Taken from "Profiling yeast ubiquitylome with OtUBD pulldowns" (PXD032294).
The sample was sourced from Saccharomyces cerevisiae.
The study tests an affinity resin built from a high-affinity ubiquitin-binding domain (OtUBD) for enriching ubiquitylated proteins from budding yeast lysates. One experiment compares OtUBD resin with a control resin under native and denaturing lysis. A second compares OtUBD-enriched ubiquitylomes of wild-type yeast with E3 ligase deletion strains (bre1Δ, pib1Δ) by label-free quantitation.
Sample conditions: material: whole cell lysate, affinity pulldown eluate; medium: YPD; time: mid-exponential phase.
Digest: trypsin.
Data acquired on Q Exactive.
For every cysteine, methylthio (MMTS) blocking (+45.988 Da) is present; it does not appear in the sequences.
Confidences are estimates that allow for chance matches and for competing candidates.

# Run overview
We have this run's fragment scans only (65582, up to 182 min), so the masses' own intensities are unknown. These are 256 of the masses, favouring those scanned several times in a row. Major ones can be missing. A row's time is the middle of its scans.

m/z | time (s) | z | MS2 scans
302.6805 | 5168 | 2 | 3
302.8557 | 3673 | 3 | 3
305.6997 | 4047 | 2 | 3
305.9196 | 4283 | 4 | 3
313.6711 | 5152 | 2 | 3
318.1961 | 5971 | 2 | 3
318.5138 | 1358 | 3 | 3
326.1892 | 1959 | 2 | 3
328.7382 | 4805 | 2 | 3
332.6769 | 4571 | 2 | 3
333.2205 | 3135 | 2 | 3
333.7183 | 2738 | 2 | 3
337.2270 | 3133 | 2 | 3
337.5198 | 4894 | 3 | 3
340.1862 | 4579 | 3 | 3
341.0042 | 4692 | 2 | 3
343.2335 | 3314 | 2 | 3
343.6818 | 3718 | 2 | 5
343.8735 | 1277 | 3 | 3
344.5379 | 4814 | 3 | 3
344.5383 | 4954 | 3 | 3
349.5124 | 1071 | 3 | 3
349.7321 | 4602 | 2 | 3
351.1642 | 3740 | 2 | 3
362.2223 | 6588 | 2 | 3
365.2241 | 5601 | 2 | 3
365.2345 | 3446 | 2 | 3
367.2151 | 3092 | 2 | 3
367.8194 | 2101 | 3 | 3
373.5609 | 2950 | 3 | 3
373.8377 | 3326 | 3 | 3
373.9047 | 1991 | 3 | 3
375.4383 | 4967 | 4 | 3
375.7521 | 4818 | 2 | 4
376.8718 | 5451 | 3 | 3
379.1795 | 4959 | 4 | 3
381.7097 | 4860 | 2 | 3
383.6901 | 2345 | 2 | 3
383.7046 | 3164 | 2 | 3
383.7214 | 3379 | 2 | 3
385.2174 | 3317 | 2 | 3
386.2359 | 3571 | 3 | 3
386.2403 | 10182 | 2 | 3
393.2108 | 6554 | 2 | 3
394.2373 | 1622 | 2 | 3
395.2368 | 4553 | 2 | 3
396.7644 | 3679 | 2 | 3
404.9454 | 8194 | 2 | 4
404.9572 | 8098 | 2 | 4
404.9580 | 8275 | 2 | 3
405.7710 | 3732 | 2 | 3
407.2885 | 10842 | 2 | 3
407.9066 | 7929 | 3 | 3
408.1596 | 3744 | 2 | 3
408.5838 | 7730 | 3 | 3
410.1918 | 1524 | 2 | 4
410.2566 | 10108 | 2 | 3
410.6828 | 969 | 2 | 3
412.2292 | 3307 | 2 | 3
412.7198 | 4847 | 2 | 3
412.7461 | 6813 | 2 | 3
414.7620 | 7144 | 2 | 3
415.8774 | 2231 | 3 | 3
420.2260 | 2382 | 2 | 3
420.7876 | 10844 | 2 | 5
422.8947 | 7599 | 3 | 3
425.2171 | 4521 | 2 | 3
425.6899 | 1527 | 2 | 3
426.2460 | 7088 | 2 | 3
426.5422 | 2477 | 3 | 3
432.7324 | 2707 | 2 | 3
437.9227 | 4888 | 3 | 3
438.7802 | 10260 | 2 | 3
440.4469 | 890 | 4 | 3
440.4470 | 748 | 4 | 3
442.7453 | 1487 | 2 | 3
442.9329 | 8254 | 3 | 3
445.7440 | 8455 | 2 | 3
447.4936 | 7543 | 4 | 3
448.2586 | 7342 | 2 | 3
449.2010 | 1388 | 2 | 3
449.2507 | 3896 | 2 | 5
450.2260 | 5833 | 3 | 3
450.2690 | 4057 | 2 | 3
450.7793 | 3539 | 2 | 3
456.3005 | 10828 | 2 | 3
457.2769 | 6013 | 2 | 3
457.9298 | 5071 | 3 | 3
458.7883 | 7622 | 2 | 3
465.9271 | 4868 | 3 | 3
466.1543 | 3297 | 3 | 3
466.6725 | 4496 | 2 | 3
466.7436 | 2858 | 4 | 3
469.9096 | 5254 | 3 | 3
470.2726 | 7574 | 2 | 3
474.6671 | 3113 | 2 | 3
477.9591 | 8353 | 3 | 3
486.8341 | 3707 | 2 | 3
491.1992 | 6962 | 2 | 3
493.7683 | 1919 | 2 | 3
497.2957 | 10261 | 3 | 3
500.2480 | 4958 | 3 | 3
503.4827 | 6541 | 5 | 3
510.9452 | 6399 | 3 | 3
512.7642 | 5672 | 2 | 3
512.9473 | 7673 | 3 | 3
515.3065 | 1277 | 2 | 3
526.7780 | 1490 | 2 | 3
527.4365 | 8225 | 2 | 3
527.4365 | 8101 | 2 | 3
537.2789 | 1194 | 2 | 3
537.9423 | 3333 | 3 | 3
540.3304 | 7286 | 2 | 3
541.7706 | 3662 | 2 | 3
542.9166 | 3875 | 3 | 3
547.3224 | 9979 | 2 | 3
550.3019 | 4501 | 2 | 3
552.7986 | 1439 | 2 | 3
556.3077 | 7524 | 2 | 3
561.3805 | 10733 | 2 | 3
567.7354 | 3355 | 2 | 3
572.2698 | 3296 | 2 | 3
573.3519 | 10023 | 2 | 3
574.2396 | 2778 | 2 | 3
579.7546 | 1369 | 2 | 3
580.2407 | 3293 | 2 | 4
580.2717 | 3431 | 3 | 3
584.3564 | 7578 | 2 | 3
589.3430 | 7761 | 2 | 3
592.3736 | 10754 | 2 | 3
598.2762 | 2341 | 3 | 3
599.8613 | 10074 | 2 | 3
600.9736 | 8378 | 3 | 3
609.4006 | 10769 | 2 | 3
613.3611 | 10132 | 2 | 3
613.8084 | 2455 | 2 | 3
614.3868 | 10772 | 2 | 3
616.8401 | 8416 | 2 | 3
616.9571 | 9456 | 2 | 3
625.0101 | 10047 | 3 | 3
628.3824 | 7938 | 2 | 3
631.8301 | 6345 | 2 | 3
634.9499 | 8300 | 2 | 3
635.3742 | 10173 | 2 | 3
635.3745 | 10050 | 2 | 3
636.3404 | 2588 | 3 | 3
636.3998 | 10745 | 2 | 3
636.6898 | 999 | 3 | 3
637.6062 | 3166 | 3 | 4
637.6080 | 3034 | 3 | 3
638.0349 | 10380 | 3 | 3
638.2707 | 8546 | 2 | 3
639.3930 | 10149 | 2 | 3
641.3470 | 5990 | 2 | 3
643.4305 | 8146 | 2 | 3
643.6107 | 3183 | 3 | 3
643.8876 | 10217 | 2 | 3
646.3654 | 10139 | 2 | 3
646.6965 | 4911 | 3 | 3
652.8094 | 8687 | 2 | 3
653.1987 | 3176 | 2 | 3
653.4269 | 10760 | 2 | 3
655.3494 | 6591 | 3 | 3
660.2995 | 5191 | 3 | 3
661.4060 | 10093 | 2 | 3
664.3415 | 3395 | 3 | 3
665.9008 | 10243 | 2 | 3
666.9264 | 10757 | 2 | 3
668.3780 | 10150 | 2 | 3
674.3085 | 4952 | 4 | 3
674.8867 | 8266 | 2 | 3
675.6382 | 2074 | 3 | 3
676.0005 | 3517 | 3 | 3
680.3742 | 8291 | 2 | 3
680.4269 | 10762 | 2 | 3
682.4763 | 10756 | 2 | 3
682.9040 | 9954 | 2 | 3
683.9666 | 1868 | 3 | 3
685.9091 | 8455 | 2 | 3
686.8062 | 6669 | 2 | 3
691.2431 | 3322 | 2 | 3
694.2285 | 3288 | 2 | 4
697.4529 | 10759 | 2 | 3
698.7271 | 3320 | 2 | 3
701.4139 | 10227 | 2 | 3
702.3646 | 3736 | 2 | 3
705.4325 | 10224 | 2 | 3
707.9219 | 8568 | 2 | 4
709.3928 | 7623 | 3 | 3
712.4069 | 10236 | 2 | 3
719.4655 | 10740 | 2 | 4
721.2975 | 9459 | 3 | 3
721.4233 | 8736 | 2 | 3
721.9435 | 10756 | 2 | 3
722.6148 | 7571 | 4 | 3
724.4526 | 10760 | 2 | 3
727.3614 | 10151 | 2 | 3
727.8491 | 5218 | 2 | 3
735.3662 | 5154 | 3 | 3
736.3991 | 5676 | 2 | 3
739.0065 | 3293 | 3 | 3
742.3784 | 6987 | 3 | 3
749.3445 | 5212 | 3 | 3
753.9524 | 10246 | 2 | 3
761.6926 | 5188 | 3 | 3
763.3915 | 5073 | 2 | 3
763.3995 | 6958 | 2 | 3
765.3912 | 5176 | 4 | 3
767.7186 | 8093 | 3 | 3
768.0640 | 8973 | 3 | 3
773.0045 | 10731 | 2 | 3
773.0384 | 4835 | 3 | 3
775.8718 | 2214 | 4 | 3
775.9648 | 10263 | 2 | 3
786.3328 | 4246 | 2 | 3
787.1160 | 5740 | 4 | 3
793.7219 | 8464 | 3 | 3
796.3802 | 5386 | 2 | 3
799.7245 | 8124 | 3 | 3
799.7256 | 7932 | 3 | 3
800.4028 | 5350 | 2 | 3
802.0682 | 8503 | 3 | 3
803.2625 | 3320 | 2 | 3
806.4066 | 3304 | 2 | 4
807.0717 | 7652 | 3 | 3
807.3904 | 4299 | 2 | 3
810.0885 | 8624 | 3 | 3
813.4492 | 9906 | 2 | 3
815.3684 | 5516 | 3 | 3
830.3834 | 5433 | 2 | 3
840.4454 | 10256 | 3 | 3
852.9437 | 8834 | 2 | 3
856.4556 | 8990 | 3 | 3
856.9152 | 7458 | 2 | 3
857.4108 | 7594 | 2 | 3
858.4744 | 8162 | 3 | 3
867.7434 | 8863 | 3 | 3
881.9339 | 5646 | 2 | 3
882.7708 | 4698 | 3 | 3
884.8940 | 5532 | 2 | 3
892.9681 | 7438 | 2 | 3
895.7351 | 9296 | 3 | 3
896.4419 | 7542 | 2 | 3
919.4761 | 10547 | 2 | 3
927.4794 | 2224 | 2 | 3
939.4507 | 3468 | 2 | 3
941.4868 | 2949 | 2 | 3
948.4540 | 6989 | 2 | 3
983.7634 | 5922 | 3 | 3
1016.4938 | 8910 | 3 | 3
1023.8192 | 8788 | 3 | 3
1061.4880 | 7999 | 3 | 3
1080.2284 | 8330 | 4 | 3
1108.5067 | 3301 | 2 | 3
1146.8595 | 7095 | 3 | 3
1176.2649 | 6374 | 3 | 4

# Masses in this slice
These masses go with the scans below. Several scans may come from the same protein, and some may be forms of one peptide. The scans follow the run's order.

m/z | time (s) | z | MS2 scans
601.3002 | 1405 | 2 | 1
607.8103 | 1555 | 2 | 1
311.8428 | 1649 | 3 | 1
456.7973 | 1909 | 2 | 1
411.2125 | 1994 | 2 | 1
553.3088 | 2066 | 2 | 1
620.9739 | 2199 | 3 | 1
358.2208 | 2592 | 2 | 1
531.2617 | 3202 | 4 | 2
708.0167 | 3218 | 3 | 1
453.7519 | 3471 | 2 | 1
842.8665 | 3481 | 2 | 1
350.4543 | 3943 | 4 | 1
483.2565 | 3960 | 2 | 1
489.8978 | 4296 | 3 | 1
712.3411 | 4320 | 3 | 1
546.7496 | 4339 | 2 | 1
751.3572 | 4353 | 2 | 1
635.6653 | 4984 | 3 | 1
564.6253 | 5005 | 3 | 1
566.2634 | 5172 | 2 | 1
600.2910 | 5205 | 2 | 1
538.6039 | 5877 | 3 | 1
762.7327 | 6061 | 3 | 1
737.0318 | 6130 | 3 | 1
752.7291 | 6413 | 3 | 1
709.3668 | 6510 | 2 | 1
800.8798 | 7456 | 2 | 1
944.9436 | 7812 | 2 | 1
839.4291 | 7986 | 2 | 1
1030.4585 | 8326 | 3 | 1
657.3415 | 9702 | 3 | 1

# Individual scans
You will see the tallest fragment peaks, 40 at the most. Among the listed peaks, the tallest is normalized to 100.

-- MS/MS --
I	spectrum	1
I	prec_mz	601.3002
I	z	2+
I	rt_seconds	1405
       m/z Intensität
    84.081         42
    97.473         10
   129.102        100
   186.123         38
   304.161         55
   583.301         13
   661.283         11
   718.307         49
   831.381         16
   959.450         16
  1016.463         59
Ion assignments:
- y2+, 304.161
- y6+, 661.283
- y7+, 718.307
- y8+, 831.381
- y10+, 959.450
- y11+, 1016.463
- b2+, 186.123
- K-NH3 immonium, 84.081
ID: GKGGALGGANDER [near certain]
Source protein: Mitochondrial inner membrane m-AAA protease component YTA10 (AFG3, P39925)

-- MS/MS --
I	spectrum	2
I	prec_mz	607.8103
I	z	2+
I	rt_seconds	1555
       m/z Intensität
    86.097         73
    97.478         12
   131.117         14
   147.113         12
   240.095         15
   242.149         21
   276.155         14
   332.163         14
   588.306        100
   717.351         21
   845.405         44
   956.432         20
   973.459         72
Ion assignments:
- y5+, 588.306
- y6+, 717.351
- y7+, 845.405
- y8+, 973.459
- b2+, 242.149
- y8-NH3+, 956.432
- L/I immonium, 86.097
ID: LQQQEPQTSR [very likely]
Source protein: DNA repair protein RAD10 (RAD10, P06838)

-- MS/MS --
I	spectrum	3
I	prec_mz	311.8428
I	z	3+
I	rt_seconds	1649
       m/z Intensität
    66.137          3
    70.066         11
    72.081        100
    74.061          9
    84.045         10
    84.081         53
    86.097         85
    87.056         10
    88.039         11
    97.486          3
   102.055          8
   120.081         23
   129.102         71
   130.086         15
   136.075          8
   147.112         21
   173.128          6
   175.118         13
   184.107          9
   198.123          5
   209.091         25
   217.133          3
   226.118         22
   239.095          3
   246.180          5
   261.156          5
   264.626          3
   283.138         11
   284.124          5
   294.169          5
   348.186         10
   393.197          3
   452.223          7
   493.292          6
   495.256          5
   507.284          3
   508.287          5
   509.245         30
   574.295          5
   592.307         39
Ion assignments:
- y1+, 147.112
- y1++, 74.061
- y2+, 261.156
- y3+, 348.186
- y4+, 495.256
- y5+, 592.307
- y1-H2O+, 129.102
- y1-NH3+, 130.086
- y5-H2O+, 574.295
- P immonium, 70.066
- V immonium, 72.081
- K-NH3 immonium, 84.081
- N immonium, 87.056
- F immonium, 120.081
ID: VNKPFSNK [near certain]
Source protein: Mitochondrial inner membrane m-AAA protease component YTA10 (AFG3, P39925)

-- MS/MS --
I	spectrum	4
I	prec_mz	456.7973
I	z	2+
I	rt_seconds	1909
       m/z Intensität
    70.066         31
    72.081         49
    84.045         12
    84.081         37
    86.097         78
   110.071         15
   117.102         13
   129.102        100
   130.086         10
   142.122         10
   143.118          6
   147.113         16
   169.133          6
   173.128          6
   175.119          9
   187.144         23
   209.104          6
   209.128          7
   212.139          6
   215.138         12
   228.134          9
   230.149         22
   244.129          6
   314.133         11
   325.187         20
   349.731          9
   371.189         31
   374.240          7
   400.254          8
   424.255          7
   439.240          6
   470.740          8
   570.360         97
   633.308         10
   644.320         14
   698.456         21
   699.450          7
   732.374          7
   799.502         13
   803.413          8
Ion assignments:
- y1+, 147.113
- y3+, 374.240
- y5+, 570.360
- y6+, 698.456
- y6++, 349.731
- y7+, 799.502
- y7++, 400.254
- b2+, 215.138
- y1-H2O+, 129.102
- y1-NH3+, 130.086
- a2+, 187.144
- internal-TK-H2O, 212.139
- internal-VQ, 228.134
- internal-TK, 230.149
- internal-PVQ, 325.187
- internal-PVQV, 424.255
- P immonium, 70.066
- V immonium, 72.081
- Q-NH3 immonium, 84.045
- K-NH3 immonium, 84.081
- L/I immonium, 86.097
ID: ITKPVQVK [near certain]
Source protein: Uncharacterized transporter YNL095C (YNL095C, P53932)

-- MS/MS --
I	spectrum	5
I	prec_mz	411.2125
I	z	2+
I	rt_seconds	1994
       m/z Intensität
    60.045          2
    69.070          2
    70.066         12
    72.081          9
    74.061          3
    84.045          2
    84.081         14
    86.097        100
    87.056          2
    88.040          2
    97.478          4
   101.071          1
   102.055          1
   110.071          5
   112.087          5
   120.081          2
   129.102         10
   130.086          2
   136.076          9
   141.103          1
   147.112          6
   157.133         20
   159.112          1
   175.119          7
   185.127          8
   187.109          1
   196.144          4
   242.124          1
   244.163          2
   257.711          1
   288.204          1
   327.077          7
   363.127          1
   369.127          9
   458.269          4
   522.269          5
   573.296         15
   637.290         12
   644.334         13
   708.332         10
Ion assignments:
- y1+, 175.119
- y2+, 288.204
- y4+, 522.269
- y5+, 637.290
- y6+, 708.332
- b2+, 185.127
- y4-CH4SO+, 458.269
- y5-CH4SO+, 573.296
- y6-CH4SO+, 644.334
- a2+, 157.133
- S immonium, 60.045
- L/I immonium, 86.097
- D immonium, 88.040
- R-NH3 immonium, 112.087
ID: IADSM[Oxidation]IR [near certain]
Source protein: Trehalose synthase complex regulatory subunit TPS3 (TPS3, P38426)

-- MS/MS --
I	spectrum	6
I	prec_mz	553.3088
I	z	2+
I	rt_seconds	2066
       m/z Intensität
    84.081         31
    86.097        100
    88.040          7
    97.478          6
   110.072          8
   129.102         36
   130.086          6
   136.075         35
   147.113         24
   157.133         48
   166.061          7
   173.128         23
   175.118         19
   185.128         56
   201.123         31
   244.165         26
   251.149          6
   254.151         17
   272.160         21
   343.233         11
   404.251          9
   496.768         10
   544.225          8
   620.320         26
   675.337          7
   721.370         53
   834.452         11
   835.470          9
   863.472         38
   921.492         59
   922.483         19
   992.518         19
Ion assignments:
- y1+, 147.113
- y3+, 404.251
- y5+, 620.320
- y6+, 721.370
- y7+, 834.452
- y8+, 921.492
- y9+, 992.518
- y9++, 496.768
- b2+, 185.128
- b3+, 272.160
- y1-H2O+, 129.102
- y1-NH3+, 130.086
- b3-H2O+, 254.151
- a2+, 157.133
- a3+, 244.165
- internal-SL-CO, 173.128
- internal-SL, 201.123
- K-NH3 immonium, 84.081
- L/I immonium, 86.097
ID: LASLTSEKEK [near certain]
Source protein: Protein SPA2 (SPA2, P23201)

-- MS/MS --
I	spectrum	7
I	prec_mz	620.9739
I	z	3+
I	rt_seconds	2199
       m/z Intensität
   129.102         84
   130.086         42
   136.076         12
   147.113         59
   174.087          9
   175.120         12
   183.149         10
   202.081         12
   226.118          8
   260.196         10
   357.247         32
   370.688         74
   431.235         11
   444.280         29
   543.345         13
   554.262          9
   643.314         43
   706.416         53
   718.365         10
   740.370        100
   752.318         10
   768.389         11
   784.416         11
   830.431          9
Ion assignments:
- y1+, 147.113
- y2+, 260.196
- y3+, 357.247
- y4+, 444.280
- y5+, 543.345
- y6+, 706.416
- y12++, 718.365
- y14++, 830.431
- b2+, 202.081
- b5+, 554.262
- y1-H2O+, 129.102
- y1-NH3+, 130.086
- a2+, 174.087
- Y immonium, 136.076
ID: NSSHKEDNDKYVSPIK [near certain]
Source protein: Protein SPA2 (SPA2, P23201)

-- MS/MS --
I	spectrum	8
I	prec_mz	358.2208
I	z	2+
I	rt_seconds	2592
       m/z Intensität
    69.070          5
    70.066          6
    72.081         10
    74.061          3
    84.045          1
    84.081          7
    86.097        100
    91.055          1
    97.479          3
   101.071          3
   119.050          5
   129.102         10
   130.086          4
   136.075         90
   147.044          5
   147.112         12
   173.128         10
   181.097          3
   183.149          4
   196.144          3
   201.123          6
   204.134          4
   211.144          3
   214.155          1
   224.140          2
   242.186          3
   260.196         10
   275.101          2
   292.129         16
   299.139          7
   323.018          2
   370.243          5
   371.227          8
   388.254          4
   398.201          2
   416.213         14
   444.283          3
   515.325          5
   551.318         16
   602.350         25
Ion assignments:
- y1+, 147.112
- y2+, 260.196
- y4+, 444.283
- y6+, 602.350
- b2+, 201.123
- y1-H2O+, 129.102
- y1-NH3+, 130.086
- y2-H2O+, 242.186
- b6-H2O+, 551.318
- a2+, 173.128
- internal-PL-CO, 183.149
- internal-PL, 211.144
- P immonium, 70.066
- K-NH3 immonium, 84.081
- L/I immonium, 86.097
ID: ISASPLK [near certain]
Source protein: Translation initiation factor eIF2B subunit epsilon (GCD6, P32501)

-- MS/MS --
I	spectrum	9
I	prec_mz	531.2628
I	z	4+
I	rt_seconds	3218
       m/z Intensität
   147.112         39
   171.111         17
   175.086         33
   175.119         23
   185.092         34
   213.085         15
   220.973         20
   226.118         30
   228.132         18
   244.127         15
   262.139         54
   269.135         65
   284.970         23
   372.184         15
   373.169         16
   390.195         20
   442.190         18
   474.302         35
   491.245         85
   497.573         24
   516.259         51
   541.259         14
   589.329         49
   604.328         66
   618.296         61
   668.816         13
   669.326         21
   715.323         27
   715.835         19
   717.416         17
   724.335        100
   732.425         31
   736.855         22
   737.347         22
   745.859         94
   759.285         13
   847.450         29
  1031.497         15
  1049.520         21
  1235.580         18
Ion assignments:
- y1+, 175.119
- y4+, 474.302
- y5+, 589.329
- y6+, 717.416
ID: YGLSHDHTHDEIKDTVVR [toss-up]
Source protein: Zinc-regulated transporter 1 (ZRT1, P32804), if the peptide is right

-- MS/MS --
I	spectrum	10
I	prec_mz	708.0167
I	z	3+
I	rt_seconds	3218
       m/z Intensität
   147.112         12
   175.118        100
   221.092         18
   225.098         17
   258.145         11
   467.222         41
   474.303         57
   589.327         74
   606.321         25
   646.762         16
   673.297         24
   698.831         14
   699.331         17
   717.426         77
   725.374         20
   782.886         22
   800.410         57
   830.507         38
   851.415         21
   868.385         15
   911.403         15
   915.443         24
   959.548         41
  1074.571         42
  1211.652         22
Ion assignments:
- y1+, 175.118
- y4+, 474.303
- y5+, 589.327
- y6+, 717.426
- y7+, 830.507
- y8+, 959.548
- y9+, 1074.571
- y10+, 1211.652
- y10++, 606.321
- y12++, 725.374
- y13++, 782.886
- y14++, 851.415
- b2+, 221.092
- b6+, 673.297
- b8+, 911.403
- b11++, 646.762
- internal-SH, 225.098
- internal-GLS, 258.145
ID: YGLSHDHTHDEIKDTVVR [near certain]
Source protein: Zinc-regulated transporter 1 (ZRT1, P32804)

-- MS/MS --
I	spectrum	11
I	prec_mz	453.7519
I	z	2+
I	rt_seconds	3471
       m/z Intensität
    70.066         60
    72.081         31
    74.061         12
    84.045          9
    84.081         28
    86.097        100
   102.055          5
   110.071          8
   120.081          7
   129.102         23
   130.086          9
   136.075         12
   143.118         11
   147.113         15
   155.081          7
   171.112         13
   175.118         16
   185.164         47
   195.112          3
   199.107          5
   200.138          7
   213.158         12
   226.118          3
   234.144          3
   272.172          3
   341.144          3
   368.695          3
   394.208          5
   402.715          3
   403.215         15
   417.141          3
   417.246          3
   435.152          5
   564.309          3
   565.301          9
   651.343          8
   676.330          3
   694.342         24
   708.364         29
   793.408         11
Ion assignments:
- y1+, 147.113
- y5+, 565.301
- y6+, 694.342
- y7+, 793.408
- b2+, 213.158
- y1-H2O+, 129.102
- y1-NH3+, 130.086
- y6-H2O+, 676.330
- a2+, 185.164
- internal-ESSM, 435.152
- V immonium, 72.081
- E-H2O immonium, 84.045
- K-NH3 immonium, 84.081
- L/I immonium, 86.097
- E immonium, 102.055
ID: LVESSMIK [very likely]
Source protein: Trehalose synthase complex regulatory subunit TPS3 (TPS3, P38426)
Likely co-fragmented peptide: TPGSFIER, 2+, precursor 453.74. Ions: y1+ 175.118, b2+ 199.107, y3+ 417.246, y4+ 564.309, y5+ 651.343, y6+ 708.364

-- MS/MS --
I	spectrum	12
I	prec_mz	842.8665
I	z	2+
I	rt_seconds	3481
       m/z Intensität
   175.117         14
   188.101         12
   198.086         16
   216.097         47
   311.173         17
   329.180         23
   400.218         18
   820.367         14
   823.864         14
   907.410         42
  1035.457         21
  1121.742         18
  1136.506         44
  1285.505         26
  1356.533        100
Ion assignments:
- y1+, 175.117
- y7+, 820.367
- y8+, 907.410
- y9+, 1035.457
- y10+, 1136.506
- y11+, 1285.505
- y12+, 1356.533
- b2+, 216.097
- b3+, 329.180
- b4+, 400.218
- b2-H2O+, 198.086
- b3-H2O+, 311.173
- a2+, 188.101
ID: NTIACTQSEESQATR [near certain]
Source protein: Uncharacterized transporter YNL095C (YNL095C, P53932)

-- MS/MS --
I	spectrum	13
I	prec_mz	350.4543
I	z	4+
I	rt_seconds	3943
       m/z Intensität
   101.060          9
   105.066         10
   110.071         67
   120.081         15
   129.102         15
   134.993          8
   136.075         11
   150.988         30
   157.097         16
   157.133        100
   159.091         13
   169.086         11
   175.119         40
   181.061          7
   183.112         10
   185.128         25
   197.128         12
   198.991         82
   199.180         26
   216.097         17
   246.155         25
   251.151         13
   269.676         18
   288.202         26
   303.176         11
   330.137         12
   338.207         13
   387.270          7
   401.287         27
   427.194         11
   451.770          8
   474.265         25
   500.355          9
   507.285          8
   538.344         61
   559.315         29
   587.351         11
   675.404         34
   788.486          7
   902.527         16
Ion assignments:
- y1+, 175.119
- y2+, 288.202
- y3+, 401.287
- y4+, 538.344
- y4++, 269.676
- y5+, 675.404
- y5++, 338.207
- y6+, 788.486
- y7+, 902.527
- y7++, 451.770
- y9++, 559.315
- b2+, 185.128
- y8-NH3++, 507.285
- a2+, 157.133
- internal-SQ, 216.097
- internal-IH, 251.151
- internal-PSQN, 427.194
- H immonium, 110.071
ID: ALPSQNIHHLIR [near certain]
Source protein: Uncharacterized transporter YNL095C (YNL095C, P53932)

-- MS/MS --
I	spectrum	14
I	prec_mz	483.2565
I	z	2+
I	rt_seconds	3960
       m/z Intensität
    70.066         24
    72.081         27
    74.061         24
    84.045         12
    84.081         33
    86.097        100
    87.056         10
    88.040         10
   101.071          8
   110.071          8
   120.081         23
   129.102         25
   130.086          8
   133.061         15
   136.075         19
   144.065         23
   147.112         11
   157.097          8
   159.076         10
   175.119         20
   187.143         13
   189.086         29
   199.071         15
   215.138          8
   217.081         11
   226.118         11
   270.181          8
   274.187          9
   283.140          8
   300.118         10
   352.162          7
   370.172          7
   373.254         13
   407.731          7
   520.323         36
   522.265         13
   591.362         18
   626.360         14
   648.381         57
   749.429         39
Ion assignments:
- y1+, 175.119
- y2+, 274.187
- y3+, 373.254
- y4+, 520.323
- y5+, 591.362
- y6+, 648.381
- y7+, 749.429
- b2+, 217.081
- b2-H2O+, 199.071
- b3-H2O+, 300.118
- a1+, 88.040
- a2+, 189.086
- internal-TG, 159.076
- V immonium, 72.081
- T immonium, 74.061
- F immonium, 120.081
ID: DTTGAFVVR [near certain]
Source protein: Nucleolar protein 9 (NOP9, P47077)

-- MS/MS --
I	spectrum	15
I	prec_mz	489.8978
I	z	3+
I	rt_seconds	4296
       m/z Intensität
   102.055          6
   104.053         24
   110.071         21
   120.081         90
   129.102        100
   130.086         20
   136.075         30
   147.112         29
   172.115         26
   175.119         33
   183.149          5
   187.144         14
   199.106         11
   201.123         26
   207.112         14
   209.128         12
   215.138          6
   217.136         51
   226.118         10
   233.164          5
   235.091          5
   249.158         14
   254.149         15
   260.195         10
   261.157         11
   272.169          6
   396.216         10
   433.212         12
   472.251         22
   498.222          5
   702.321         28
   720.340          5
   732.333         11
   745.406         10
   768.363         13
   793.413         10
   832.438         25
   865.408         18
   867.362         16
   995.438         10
Ion assignments:
- y1+, 147.112
- y2+, 261.157
- y8+, 995.438
- y8++, 498.222
- y1-H2O+, 129.102
- y1-NH3+, 130.086
- a2+, 217.136
- M immonium, 104.053
- F immonium, 120.081
ID: MIDIKDNDDFNK [very likely]
Source protein: Nucleolar protein 9 (NOP9, P47077)

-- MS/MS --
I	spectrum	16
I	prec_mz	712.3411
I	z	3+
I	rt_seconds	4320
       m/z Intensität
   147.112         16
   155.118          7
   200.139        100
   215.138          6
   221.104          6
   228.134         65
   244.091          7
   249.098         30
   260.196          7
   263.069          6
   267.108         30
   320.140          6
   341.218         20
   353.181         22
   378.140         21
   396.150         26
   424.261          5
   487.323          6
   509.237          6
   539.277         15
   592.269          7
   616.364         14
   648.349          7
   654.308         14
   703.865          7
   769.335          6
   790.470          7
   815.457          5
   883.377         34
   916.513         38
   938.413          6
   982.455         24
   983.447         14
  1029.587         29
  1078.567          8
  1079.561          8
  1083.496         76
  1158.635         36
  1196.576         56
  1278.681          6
Ion assignments:
- y1+, 147.112
- y2+, 260.196
- y7+, 790.470
- y10+, 1078.567
- y12+, 1278.681
- b3+, 244.091
- y10+ 13C, 1079.561
ID: GADM[Oxidation]NDVHSISSNSTLQTIK isolated at M+1 [likely]
Source protein: Uncharacterized transporter YNL095C (YNL095C, P53932), if the peptide is right

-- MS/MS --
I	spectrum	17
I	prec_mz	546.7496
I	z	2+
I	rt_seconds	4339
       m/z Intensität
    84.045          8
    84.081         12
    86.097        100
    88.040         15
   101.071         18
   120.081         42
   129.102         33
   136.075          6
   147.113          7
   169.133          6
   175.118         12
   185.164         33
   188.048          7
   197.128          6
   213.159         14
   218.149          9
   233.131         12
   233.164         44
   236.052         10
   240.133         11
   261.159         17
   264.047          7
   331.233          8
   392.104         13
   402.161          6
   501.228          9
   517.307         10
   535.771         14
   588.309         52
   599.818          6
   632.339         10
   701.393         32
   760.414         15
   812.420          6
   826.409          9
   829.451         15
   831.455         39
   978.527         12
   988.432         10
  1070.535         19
Ion assignments:
- y1+, 175.118
- y5+, 588.309
- y6+, 701.393
- y7+, 829.451
- b2+, 264.047
- b3+, 392.104
- y7-NH3+, 812.420
- a2+, 236.052
- E-H2O immonium, 84.045
- L/I immonium, 86.097
- Q immonium, 101.071
ID: NCQIGENIR [near certain]
Source protein: Translation initiation factor eIF2B subunit epsilon (GCD6, P32501)

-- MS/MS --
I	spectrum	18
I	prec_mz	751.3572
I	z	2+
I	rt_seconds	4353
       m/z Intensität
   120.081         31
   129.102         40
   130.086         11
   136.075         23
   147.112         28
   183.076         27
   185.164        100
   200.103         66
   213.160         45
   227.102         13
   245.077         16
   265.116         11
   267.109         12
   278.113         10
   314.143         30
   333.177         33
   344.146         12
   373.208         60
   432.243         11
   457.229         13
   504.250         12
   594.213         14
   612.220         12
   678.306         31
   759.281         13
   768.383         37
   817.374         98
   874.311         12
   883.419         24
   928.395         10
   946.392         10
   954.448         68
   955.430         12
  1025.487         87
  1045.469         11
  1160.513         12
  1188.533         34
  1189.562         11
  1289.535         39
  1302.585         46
Ion assignments:
- y1+, 147.112
- y3+, 373.208
- y4+, 504.250
- y7+, 817.374
- y10+, 1160.513
- b2+, 213.160
- b4+, 457.229
- y1-H2O+, 129.102
- y1-NH3+, 130.086
- a2+, 185.164
- internal-VED, 344.146
ID: LVEDVEPSEMPEK [near certain]
Source protein: Protein SPA2 (SPA2, P23201)

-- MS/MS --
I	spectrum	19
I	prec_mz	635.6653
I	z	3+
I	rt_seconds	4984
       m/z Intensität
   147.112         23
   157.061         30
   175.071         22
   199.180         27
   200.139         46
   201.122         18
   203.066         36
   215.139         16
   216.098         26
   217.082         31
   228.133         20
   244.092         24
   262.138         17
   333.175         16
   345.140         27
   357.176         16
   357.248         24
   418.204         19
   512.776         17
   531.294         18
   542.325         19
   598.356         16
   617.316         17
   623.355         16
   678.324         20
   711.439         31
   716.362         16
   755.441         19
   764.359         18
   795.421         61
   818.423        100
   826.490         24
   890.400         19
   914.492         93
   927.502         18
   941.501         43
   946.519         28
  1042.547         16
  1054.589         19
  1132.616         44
Ion assignments:
- y1+, 147.112
- y2+, 262.138
- y3+, 333.175
- y8+, 818.423
- y9+, 946.519
- y11+, 1132.616
- y12++, 623.355
- y15++, 795.421
- b2+, 203.066
- a2+, 175.071
- internal-TNE, 345.140
- internal-NEI, 357.176
ID: SDITNEISVKPTSSIADK [near certain]
Source protein: Protein SPA2 (SPA2, P23201)
Likely co-fragmented peptide: TDIDANVANPLK, 2+, precursor 635.83. Ions: b2+ 217.082, y3+ 357.248, y5+ 542.325, y7+ 755.441, y9+ 941.501, y10+ 1054.589

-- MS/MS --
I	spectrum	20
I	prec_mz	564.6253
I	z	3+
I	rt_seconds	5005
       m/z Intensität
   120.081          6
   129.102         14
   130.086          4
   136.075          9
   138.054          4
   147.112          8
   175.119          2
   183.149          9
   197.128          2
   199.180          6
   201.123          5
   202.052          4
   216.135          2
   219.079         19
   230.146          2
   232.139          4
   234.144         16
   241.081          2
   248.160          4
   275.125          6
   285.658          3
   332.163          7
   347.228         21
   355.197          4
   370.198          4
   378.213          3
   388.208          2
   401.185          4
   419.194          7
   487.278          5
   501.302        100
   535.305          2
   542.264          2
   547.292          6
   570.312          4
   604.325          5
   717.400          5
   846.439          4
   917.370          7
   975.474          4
Ion assignments:
- y1+, 147.112
- y2+, 248.160
- y5+, 604.325
- y6+, 717.400
- b2+, 275.125
- b3+, 388.208
- b4+, 487.278
- y1-H2O+, 129.102
- y1-NH3+, 130.086
- y2-H2O+, 230.146
- b3-H2O+, 370.198
- b5-H2O+, 570.312
- b5-H2O++, 285.658
ID: HHLVTEEELNELTK [near certain]
Source protein: Probable serine/threonine-protein kinase RTK1 (RTK1, Q12100)

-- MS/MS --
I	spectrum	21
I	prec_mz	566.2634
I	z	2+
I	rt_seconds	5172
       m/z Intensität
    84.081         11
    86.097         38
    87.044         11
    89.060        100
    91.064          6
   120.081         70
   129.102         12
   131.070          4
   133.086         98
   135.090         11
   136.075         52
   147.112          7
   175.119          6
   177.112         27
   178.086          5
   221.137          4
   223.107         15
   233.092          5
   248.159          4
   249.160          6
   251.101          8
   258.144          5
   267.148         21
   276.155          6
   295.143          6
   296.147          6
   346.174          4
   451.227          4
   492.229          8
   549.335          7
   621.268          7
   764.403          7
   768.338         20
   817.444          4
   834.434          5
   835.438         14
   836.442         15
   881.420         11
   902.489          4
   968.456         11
Ion assignments:
- y1+, 147.112
- y2+, 276.155
- y4+, 492.229
- y5+, 621.268
- y6+, 768.338
- y7+, 881.420
- y8+, 968.456
- b2+, 251.101
- y1-H2O+, 129.102
- y2-H2O+, 258.144
- b2-H2O+, 233.092
- b3-H2O+, 346.174
- a2+, 223.107
- K-NH3 immonium, 84.081
- L/I immonium, 86.097
- F immonium, 120.081
- Y immonium, 136.075
ID: YSLFETDEK [near certain]
Source protein: CTD kinase subunit beta (CTK2, P46962)

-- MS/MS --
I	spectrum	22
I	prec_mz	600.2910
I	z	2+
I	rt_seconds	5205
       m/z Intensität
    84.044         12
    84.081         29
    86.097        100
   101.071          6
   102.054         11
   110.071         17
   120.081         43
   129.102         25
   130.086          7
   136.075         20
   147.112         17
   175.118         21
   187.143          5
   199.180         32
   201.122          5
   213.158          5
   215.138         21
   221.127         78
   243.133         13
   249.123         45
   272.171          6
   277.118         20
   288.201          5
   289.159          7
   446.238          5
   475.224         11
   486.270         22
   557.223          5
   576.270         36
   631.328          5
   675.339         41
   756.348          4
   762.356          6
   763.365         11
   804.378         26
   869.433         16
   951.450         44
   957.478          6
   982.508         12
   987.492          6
Ion assignments:
- y1+, 175.118
- y2+, 289.159
- y4+, 475.224
- y5+, 576.270
- y6+, 675.339
- y7+, 804.378
- y8+, 951.450
- b2+, 249.123
- a2+, 221.127
- internal-VT, 201.122
- internal-FE, 277.118
- E-H2O immonium, 84.044
- E immonium, 102.054
- F immonium, 120.081
ID: TFFEVTGENR [near certain]
Source protein: Protein SPA2 (SPA2, P23201)

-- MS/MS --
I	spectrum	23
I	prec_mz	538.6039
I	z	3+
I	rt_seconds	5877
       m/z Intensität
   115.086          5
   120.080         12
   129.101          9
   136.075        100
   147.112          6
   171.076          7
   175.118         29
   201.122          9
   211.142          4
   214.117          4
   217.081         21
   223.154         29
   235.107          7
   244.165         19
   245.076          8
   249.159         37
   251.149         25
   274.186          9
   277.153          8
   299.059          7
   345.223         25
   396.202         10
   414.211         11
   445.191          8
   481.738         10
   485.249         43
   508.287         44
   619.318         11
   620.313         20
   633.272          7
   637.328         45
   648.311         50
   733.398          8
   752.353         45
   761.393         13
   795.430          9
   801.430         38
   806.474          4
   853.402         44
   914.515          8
Ion assignments:
- y1+, 175.118
- y2+, 274.186
- y3+, 345.223
- y4+, 508.287
- y5+, 637.328
- y6+, 752.353
- y7+, 853.402
- b2+, 251.149
- b3+, 414.211
- b4+, 485.249
- b5+, 648.311
- b6+, 761.393
- y5-H2O+, 619.318
- b3-H2O+, 396.202
- a2+, 223.154
- a5+, 620.313
- a6+, 733.398
- internal-TD, 217.081
- internal-YA, 235.107
- internal-DE, 245.076
- internal-IY-CO, 249.159
- internal-IY, 277.153
- Y immonium, 136.075
ID: HIYAYLTDEYAVR [near certain]
Source protein: Translation initiation factor eIF2B subunit epsilon (GCD6, P32501)

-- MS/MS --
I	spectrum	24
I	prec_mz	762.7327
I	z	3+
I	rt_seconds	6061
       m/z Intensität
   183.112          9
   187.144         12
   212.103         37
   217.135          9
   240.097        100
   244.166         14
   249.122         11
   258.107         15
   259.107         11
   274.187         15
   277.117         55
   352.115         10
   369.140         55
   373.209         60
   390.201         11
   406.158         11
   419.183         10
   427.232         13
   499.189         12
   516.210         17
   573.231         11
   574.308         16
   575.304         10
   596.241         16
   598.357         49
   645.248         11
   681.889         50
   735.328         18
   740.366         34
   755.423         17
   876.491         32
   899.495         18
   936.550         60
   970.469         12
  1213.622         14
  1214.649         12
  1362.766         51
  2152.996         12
Ion assignments:
- y3+, 373.209
- y5+, 598.357
- y8+, 936.550
- y12+, 1362.766
- y12++, 681.889
- y13++, 755.423
- y15++, 876.491
- b2+, 258.107
- b2-H2O+, 240.097
- b3-H2O+, 369.140
- b4-H2O+, 516.210
- b5-H2O+, 645.248
- internal-PN, 212.103
- internal-EF-CO, 249.122
- internal-EF-H2O, 259.107
- internal-EF, 277.117
- internal-FEI, 390.201
- internal-EFE, 406.158
- internal-PNSK, 427.232
ID: EQEFEIFPNSKPLQPKPEK isolated at M+1 [very likely]
Source protein: Nucleolar protein 9 (NOP9, P47077)

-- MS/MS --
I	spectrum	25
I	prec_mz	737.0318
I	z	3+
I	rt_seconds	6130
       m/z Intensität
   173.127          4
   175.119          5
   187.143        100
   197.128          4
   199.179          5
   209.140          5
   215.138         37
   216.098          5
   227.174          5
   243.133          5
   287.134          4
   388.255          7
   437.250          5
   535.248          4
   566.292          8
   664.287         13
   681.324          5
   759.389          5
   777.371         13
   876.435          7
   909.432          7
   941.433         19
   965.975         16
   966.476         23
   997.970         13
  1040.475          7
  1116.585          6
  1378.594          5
Ion assignments:
- y1+, 175.119
- y3+, 437.250
- y4+, 566.292
- y5+, 681.324
- y11+, 1378.594
- y15++, 941.433
- y16++, 997.970
- b2+, 215.138
- y5-NH3+, 664.287
- y15-CH4SO++, 909.432
- y16-CH4SO++, 965.975
- b2-H2O+, 197.128
- a2+, 187.143
- internal-IL-CO, 199.179
- internal-IL, 227.174
- internal-IE, 243.133
- y16-CH4SO++ 13C, 966.476
ID: TILTVM[Oxidation]RPDIENEDEYVR [very likely]
Source protein: U2 snRNP component HSH155 (HSH155, P49955)

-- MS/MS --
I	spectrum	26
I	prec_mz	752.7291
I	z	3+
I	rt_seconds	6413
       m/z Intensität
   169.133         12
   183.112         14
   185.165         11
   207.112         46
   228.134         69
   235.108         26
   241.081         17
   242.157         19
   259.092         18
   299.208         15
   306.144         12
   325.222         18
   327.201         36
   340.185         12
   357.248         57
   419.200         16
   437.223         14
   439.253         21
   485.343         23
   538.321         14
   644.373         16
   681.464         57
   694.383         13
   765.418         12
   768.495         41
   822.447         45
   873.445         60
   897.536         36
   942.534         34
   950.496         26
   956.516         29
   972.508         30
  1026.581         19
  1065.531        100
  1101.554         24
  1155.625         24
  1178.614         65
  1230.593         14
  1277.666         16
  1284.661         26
Ion assignments:
- y3+, 357.248
- y4+, 485.343
- y6+, 681.464
- y7+, 768.495
- y8+, 897.536
- y9+, 1026.581
- y10+, 1155.625
- y11+, 1284.661
- b6+, 644.373
- b8+, 873.445
- b8++, 437.223
- b9+, 972.508
- b10+, 1101.554
- b11+, 1230.593
- internal-ASF, 306.144
- internal-PVK, 325.222
ID: KPASFLNDVEEEESPVKPLK [near certain]
Source protein: Protein SPA2 (SPA2, P23201)

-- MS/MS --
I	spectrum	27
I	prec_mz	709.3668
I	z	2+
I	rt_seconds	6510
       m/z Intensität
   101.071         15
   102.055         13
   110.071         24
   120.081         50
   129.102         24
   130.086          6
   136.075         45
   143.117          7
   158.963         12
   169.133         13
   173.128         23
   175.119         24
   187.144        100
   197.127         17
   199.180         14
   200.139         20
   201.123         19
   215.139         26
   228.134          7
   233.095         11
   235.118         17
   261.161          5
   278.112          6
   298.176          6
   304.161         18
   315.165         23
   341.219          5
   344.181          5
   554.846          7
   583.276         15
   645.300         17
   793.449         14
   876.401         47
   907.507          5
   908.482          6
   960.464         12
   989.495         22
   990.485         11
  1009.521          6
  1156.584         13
Ion assignments:
- y1+, 175.119
- y2+, 304.161
- y8+, 876.401
- y9+, 989.495
- b2+, 201.123
- b3+, 315.165
- a2+, 173.128
- internal-NLL, 341.219
- E immonium, 102.055
ID: TVNLLGTADLDER isolated at M+1 [very likely]
Source protein: U2 snRNP component HSH155 (HSH155, P49955)

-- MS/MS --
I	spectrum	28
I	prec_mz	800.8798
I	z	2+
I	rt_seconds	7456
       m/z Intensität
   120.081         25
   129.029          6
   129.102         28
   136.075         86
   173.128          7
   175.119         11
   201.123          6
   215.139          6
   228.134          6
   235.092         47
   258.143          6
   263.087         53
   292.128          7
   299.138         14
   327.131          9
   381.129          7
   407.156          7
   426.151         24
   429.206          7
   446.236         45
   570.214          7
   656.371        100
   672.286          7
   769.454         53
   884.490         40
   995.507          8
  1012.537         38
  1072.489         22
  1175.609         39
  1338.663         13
Ion assignments:
- y1+, 175.119
- y4+, 446.236
- y6+, 656.371
- y7+, 769.454
- y8+, 884.490
- y9+, 1012.537
- y10+, 1175.609
- y11+, 1338.663
- b2+, 263.087
- b3+, 426.151
- y4-NH3+, 429.206
- y9-NH3+, 995.507
- a2+, 235.092
- internal-YQ, 292.128
- internal-YY-CO, 299.138
- internal-YY, 327.131
- internal-YQD, 407.156
- internal-YYQD, 570.214
- Y immonium, 136.075
ID: CIYYQDLPLPSSR [near certain]
Source protein: Translation initiation factor eIF2B subunit epsilon (GCD6, P32501)

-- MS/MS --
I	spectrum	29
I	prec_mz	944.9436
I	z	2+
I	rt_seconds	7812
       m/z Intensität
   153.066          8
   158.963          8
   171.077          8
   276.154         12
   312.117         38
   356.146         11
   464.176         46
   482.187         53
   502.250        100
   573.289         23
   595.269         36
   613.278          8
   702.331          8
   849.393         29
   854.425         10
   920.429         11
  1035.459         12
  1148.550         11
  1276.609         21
Ion assignments:
- y2+, 276.154
- y4+, 502.250
- y5+, 573.289
- y6+, 702.331
- y7+, 849.393
- y8+, 920.429
- y9+, 1035.459
- y10+, 1148.550
- y11+, 1276.609
- b3+, 312.117
- b6+, 613.278
- b8+, 854.425
- b5-H2O+, 482.187
- b6-H2O+, 595.269
- internal-PEE, 356.146
ID: [Gln->pyro-Glu]-QAESTLQLDAFEAPEEK [near certain]
Source protein: Nucleolar protein 9 (NOP9, P47077)

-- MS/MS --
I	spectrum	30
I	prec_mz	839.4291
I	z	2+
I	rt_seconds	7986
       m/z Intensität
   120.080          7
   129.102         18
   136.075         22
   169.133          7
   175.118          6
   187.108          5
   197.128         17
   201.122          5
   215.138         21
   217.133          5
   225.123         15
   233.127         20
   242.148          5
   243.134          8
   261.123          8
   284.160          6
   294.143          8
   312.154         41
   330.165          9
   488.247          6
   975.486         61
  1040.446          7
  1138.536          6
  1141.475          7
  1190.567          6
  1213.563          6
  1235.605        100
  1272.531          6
Ion assignments: none
ID: no confident match

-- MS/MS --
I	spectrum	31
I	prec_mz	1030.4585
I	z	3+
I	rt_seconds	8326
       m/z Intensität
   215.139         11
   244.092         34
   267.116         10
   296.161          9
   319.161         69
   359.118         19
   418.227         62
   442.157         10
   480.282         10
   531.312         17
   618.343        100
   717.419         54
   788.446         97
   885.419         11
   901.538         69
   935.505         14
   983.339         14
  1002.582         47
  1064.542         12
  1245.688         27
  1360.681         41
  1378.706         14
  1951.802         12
Ion assignments:
- y3+, 319.161
- y4+, 418.227
- y5+, 531.312
- y6+, 618.343
- y7+, 717.419
- y8+, 788.446
- y9+, 901.538
- y10+, 1002.582
- y12+, 1245.688
- y13+, 1360.681
- b8+, 983.339
- a2+, 267.116
- internal-TL, 215.139
- internal-NE, 244.092
- internal-DNE, 359.118
ID: MYDNESNEQFDQDLDDQTLAVSIVGDK [very likely]
Source protein: Translation initiation factor eIF2B subunit epsilon (GCD6, P32501)

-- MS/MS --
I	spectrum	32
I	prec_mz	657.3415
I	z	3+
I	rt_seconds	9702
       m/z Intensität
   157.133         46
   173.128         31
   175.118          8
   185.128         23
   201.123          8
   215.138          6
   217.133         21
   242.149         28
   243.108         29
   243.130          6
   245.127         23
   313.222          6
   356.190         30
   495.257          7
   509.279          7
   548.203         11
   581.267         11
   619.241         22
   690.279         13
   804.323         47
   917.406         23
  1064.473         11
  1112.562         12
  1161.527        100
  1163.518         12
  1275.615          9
Ion assignments:
- y1+, 175.118
- y4+, 548.203
- y5+, 619.241
- y6+, 690.279
- y7+, 804.323
- y8+, 917.406
- y9+, 1064.473
- y10+, 1161.527
- y10++, 581.267
- b2+, 185.128
- b3+, 242.149
- y2-NH3+, 245.127
- a2+, 157.133
- internal-NQ, 243.108
- internal-NQL, 356.190
ID: ALGVNQLLPFINAACHSR [near certain]
Source protein: U2 snRNP component HSH155 (HSH155, P49955)

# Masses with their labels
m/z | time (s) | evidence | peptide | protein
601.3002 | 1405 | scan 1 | GKGGALGGANDER | AFG3
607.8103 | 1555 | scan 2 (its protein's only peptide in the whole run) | LQQQEPQTSR | RAD10 (rests on one peptide)
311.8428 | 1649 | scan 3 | VNKPFSNK | AFG3
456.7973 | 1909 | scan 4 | ITKPVQVK | YNL095C
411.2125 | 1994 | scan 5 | IADSM[Oxidation]IR | TPS3
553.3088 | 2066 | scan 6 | LASLTSEKEK | SPA2
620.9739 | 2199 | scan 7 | NSSHKEDNDKYVSPIK | SPA2
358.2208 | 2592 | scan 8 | ISASPLK | GCD6
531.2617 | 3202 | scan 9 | YGLSHDHTHDEIKDTVVR (uncertain) | ZRT1, if the peptide is right
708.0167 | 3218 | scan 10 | YGLSHDHTHDEIKDTVVR | ZRT1
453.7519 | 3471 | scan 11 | LVESSMIK | TPS3
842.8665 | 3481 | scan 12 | NTIACTQSEESQATR | YNL095C
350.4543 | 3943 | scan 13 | ALPSQNIHHLIR | YNL095C
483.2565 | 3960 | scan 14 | DTTGAFVVR | NOP9
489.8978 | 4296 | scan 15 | MIDIKDNDDFNK | NOP9
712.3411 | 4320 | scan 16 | GADM[Oxidation]NDVHSISSNSTLQTIK isolated at M+1 (uncertain) | YNL095C, if the peptide is right
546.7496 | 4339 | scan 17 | NCQIGENIR | GCD6
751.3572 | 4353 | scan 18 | LVEDVEPSEMPEK | SPA2
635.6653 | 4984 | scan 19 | SDITNEISVKPTSSIADK | SPA2
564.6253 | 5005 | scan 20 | HHLVTEEELNELTK | RTK1
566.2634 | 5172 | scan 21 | YSLFETDEK | CTK2
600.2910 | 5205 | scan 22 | TFFEVTGENR | SPA2
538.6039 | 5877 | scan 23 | HIYAYLTDEYAVR | GCD6
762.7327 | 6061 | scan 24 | EQEFEIFPNSKPLQPKPEK isolated at M+1 | NOP9
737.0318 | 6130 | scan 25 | TILTVM[Oxidation]RPDIENEDEYVR | HSH155
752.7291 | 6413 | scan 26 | KPASFLNDVEEEESPVKPLK | SPA2
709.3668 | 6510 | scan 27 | TVNLLGTADLDER isolated at M+1 | HSH155
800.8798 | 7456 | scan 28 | CIYYQDLPLPSSR | GCD6
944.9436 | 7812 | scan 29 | [Gln->pyro-Glu]-QAESTLQLDAFEAPEEK | NOP9
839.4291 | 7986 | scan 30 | unassigned | -
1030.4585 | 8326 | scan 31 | MYDNESNEQFDQDLDDQTLAVSIVGDK | GCD6
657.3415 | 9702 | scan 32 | ALGVNQLLPFINAACHSR | HSH155

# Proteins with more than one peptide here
- Scans 1 and 3: 2 peptides of Mitochondrial inner membrane m-AAA protease component YTA10 (AFG3, P39925). These scans cover residues 397-409 and 669-676 of its 761 residues.
- Scans 4, 12 and 13: 3 peptides of Uncharacterized transporter YNL095C (YNL095C, P53932). These scans cover residues 260-267, 270-284 and 360-371 of its 642 residues. Scan 16 may belong here too.
- Scans 5 and 11: 2 peptides of Trehalose synthase complex regulatory subunit TPS3 (TPS3, P38426). These scans cover residues 28-35 and 889-895 of its 1054 residues.
- Scans 6, 7, 18, 19, 22 and 26: 6 peptides of Protein SPA2 (SPA2, P23201). These scans cover residues 24-33, 314-323, 572-591, 634-649, 702-719 and 850-862 of its 1466 residues.
- Scans 8, 17, 23, 28 and 31: 5 peptides of Translation initiation factor eIF2B subunit epsilon (GCD6, P32501). These scans cover residues 194-206, 272-284, 365-373, 432-438 and 444-470 of its 712 residues.
- Scans 14, 15, 24 and 29: 4 peptides of Nucleolar protein 9 (NOP9, P47077). These scans cover residues 66-82, 239-250, 383-391 and 627-645 of its 666 residues.
- Scans 25, 27 and 32: 3 peptides of U2 snRNP component HSH155 (HSH155, P49955). These scans cover residues 277-294, 307-324 and 544-556 of its 971 residues.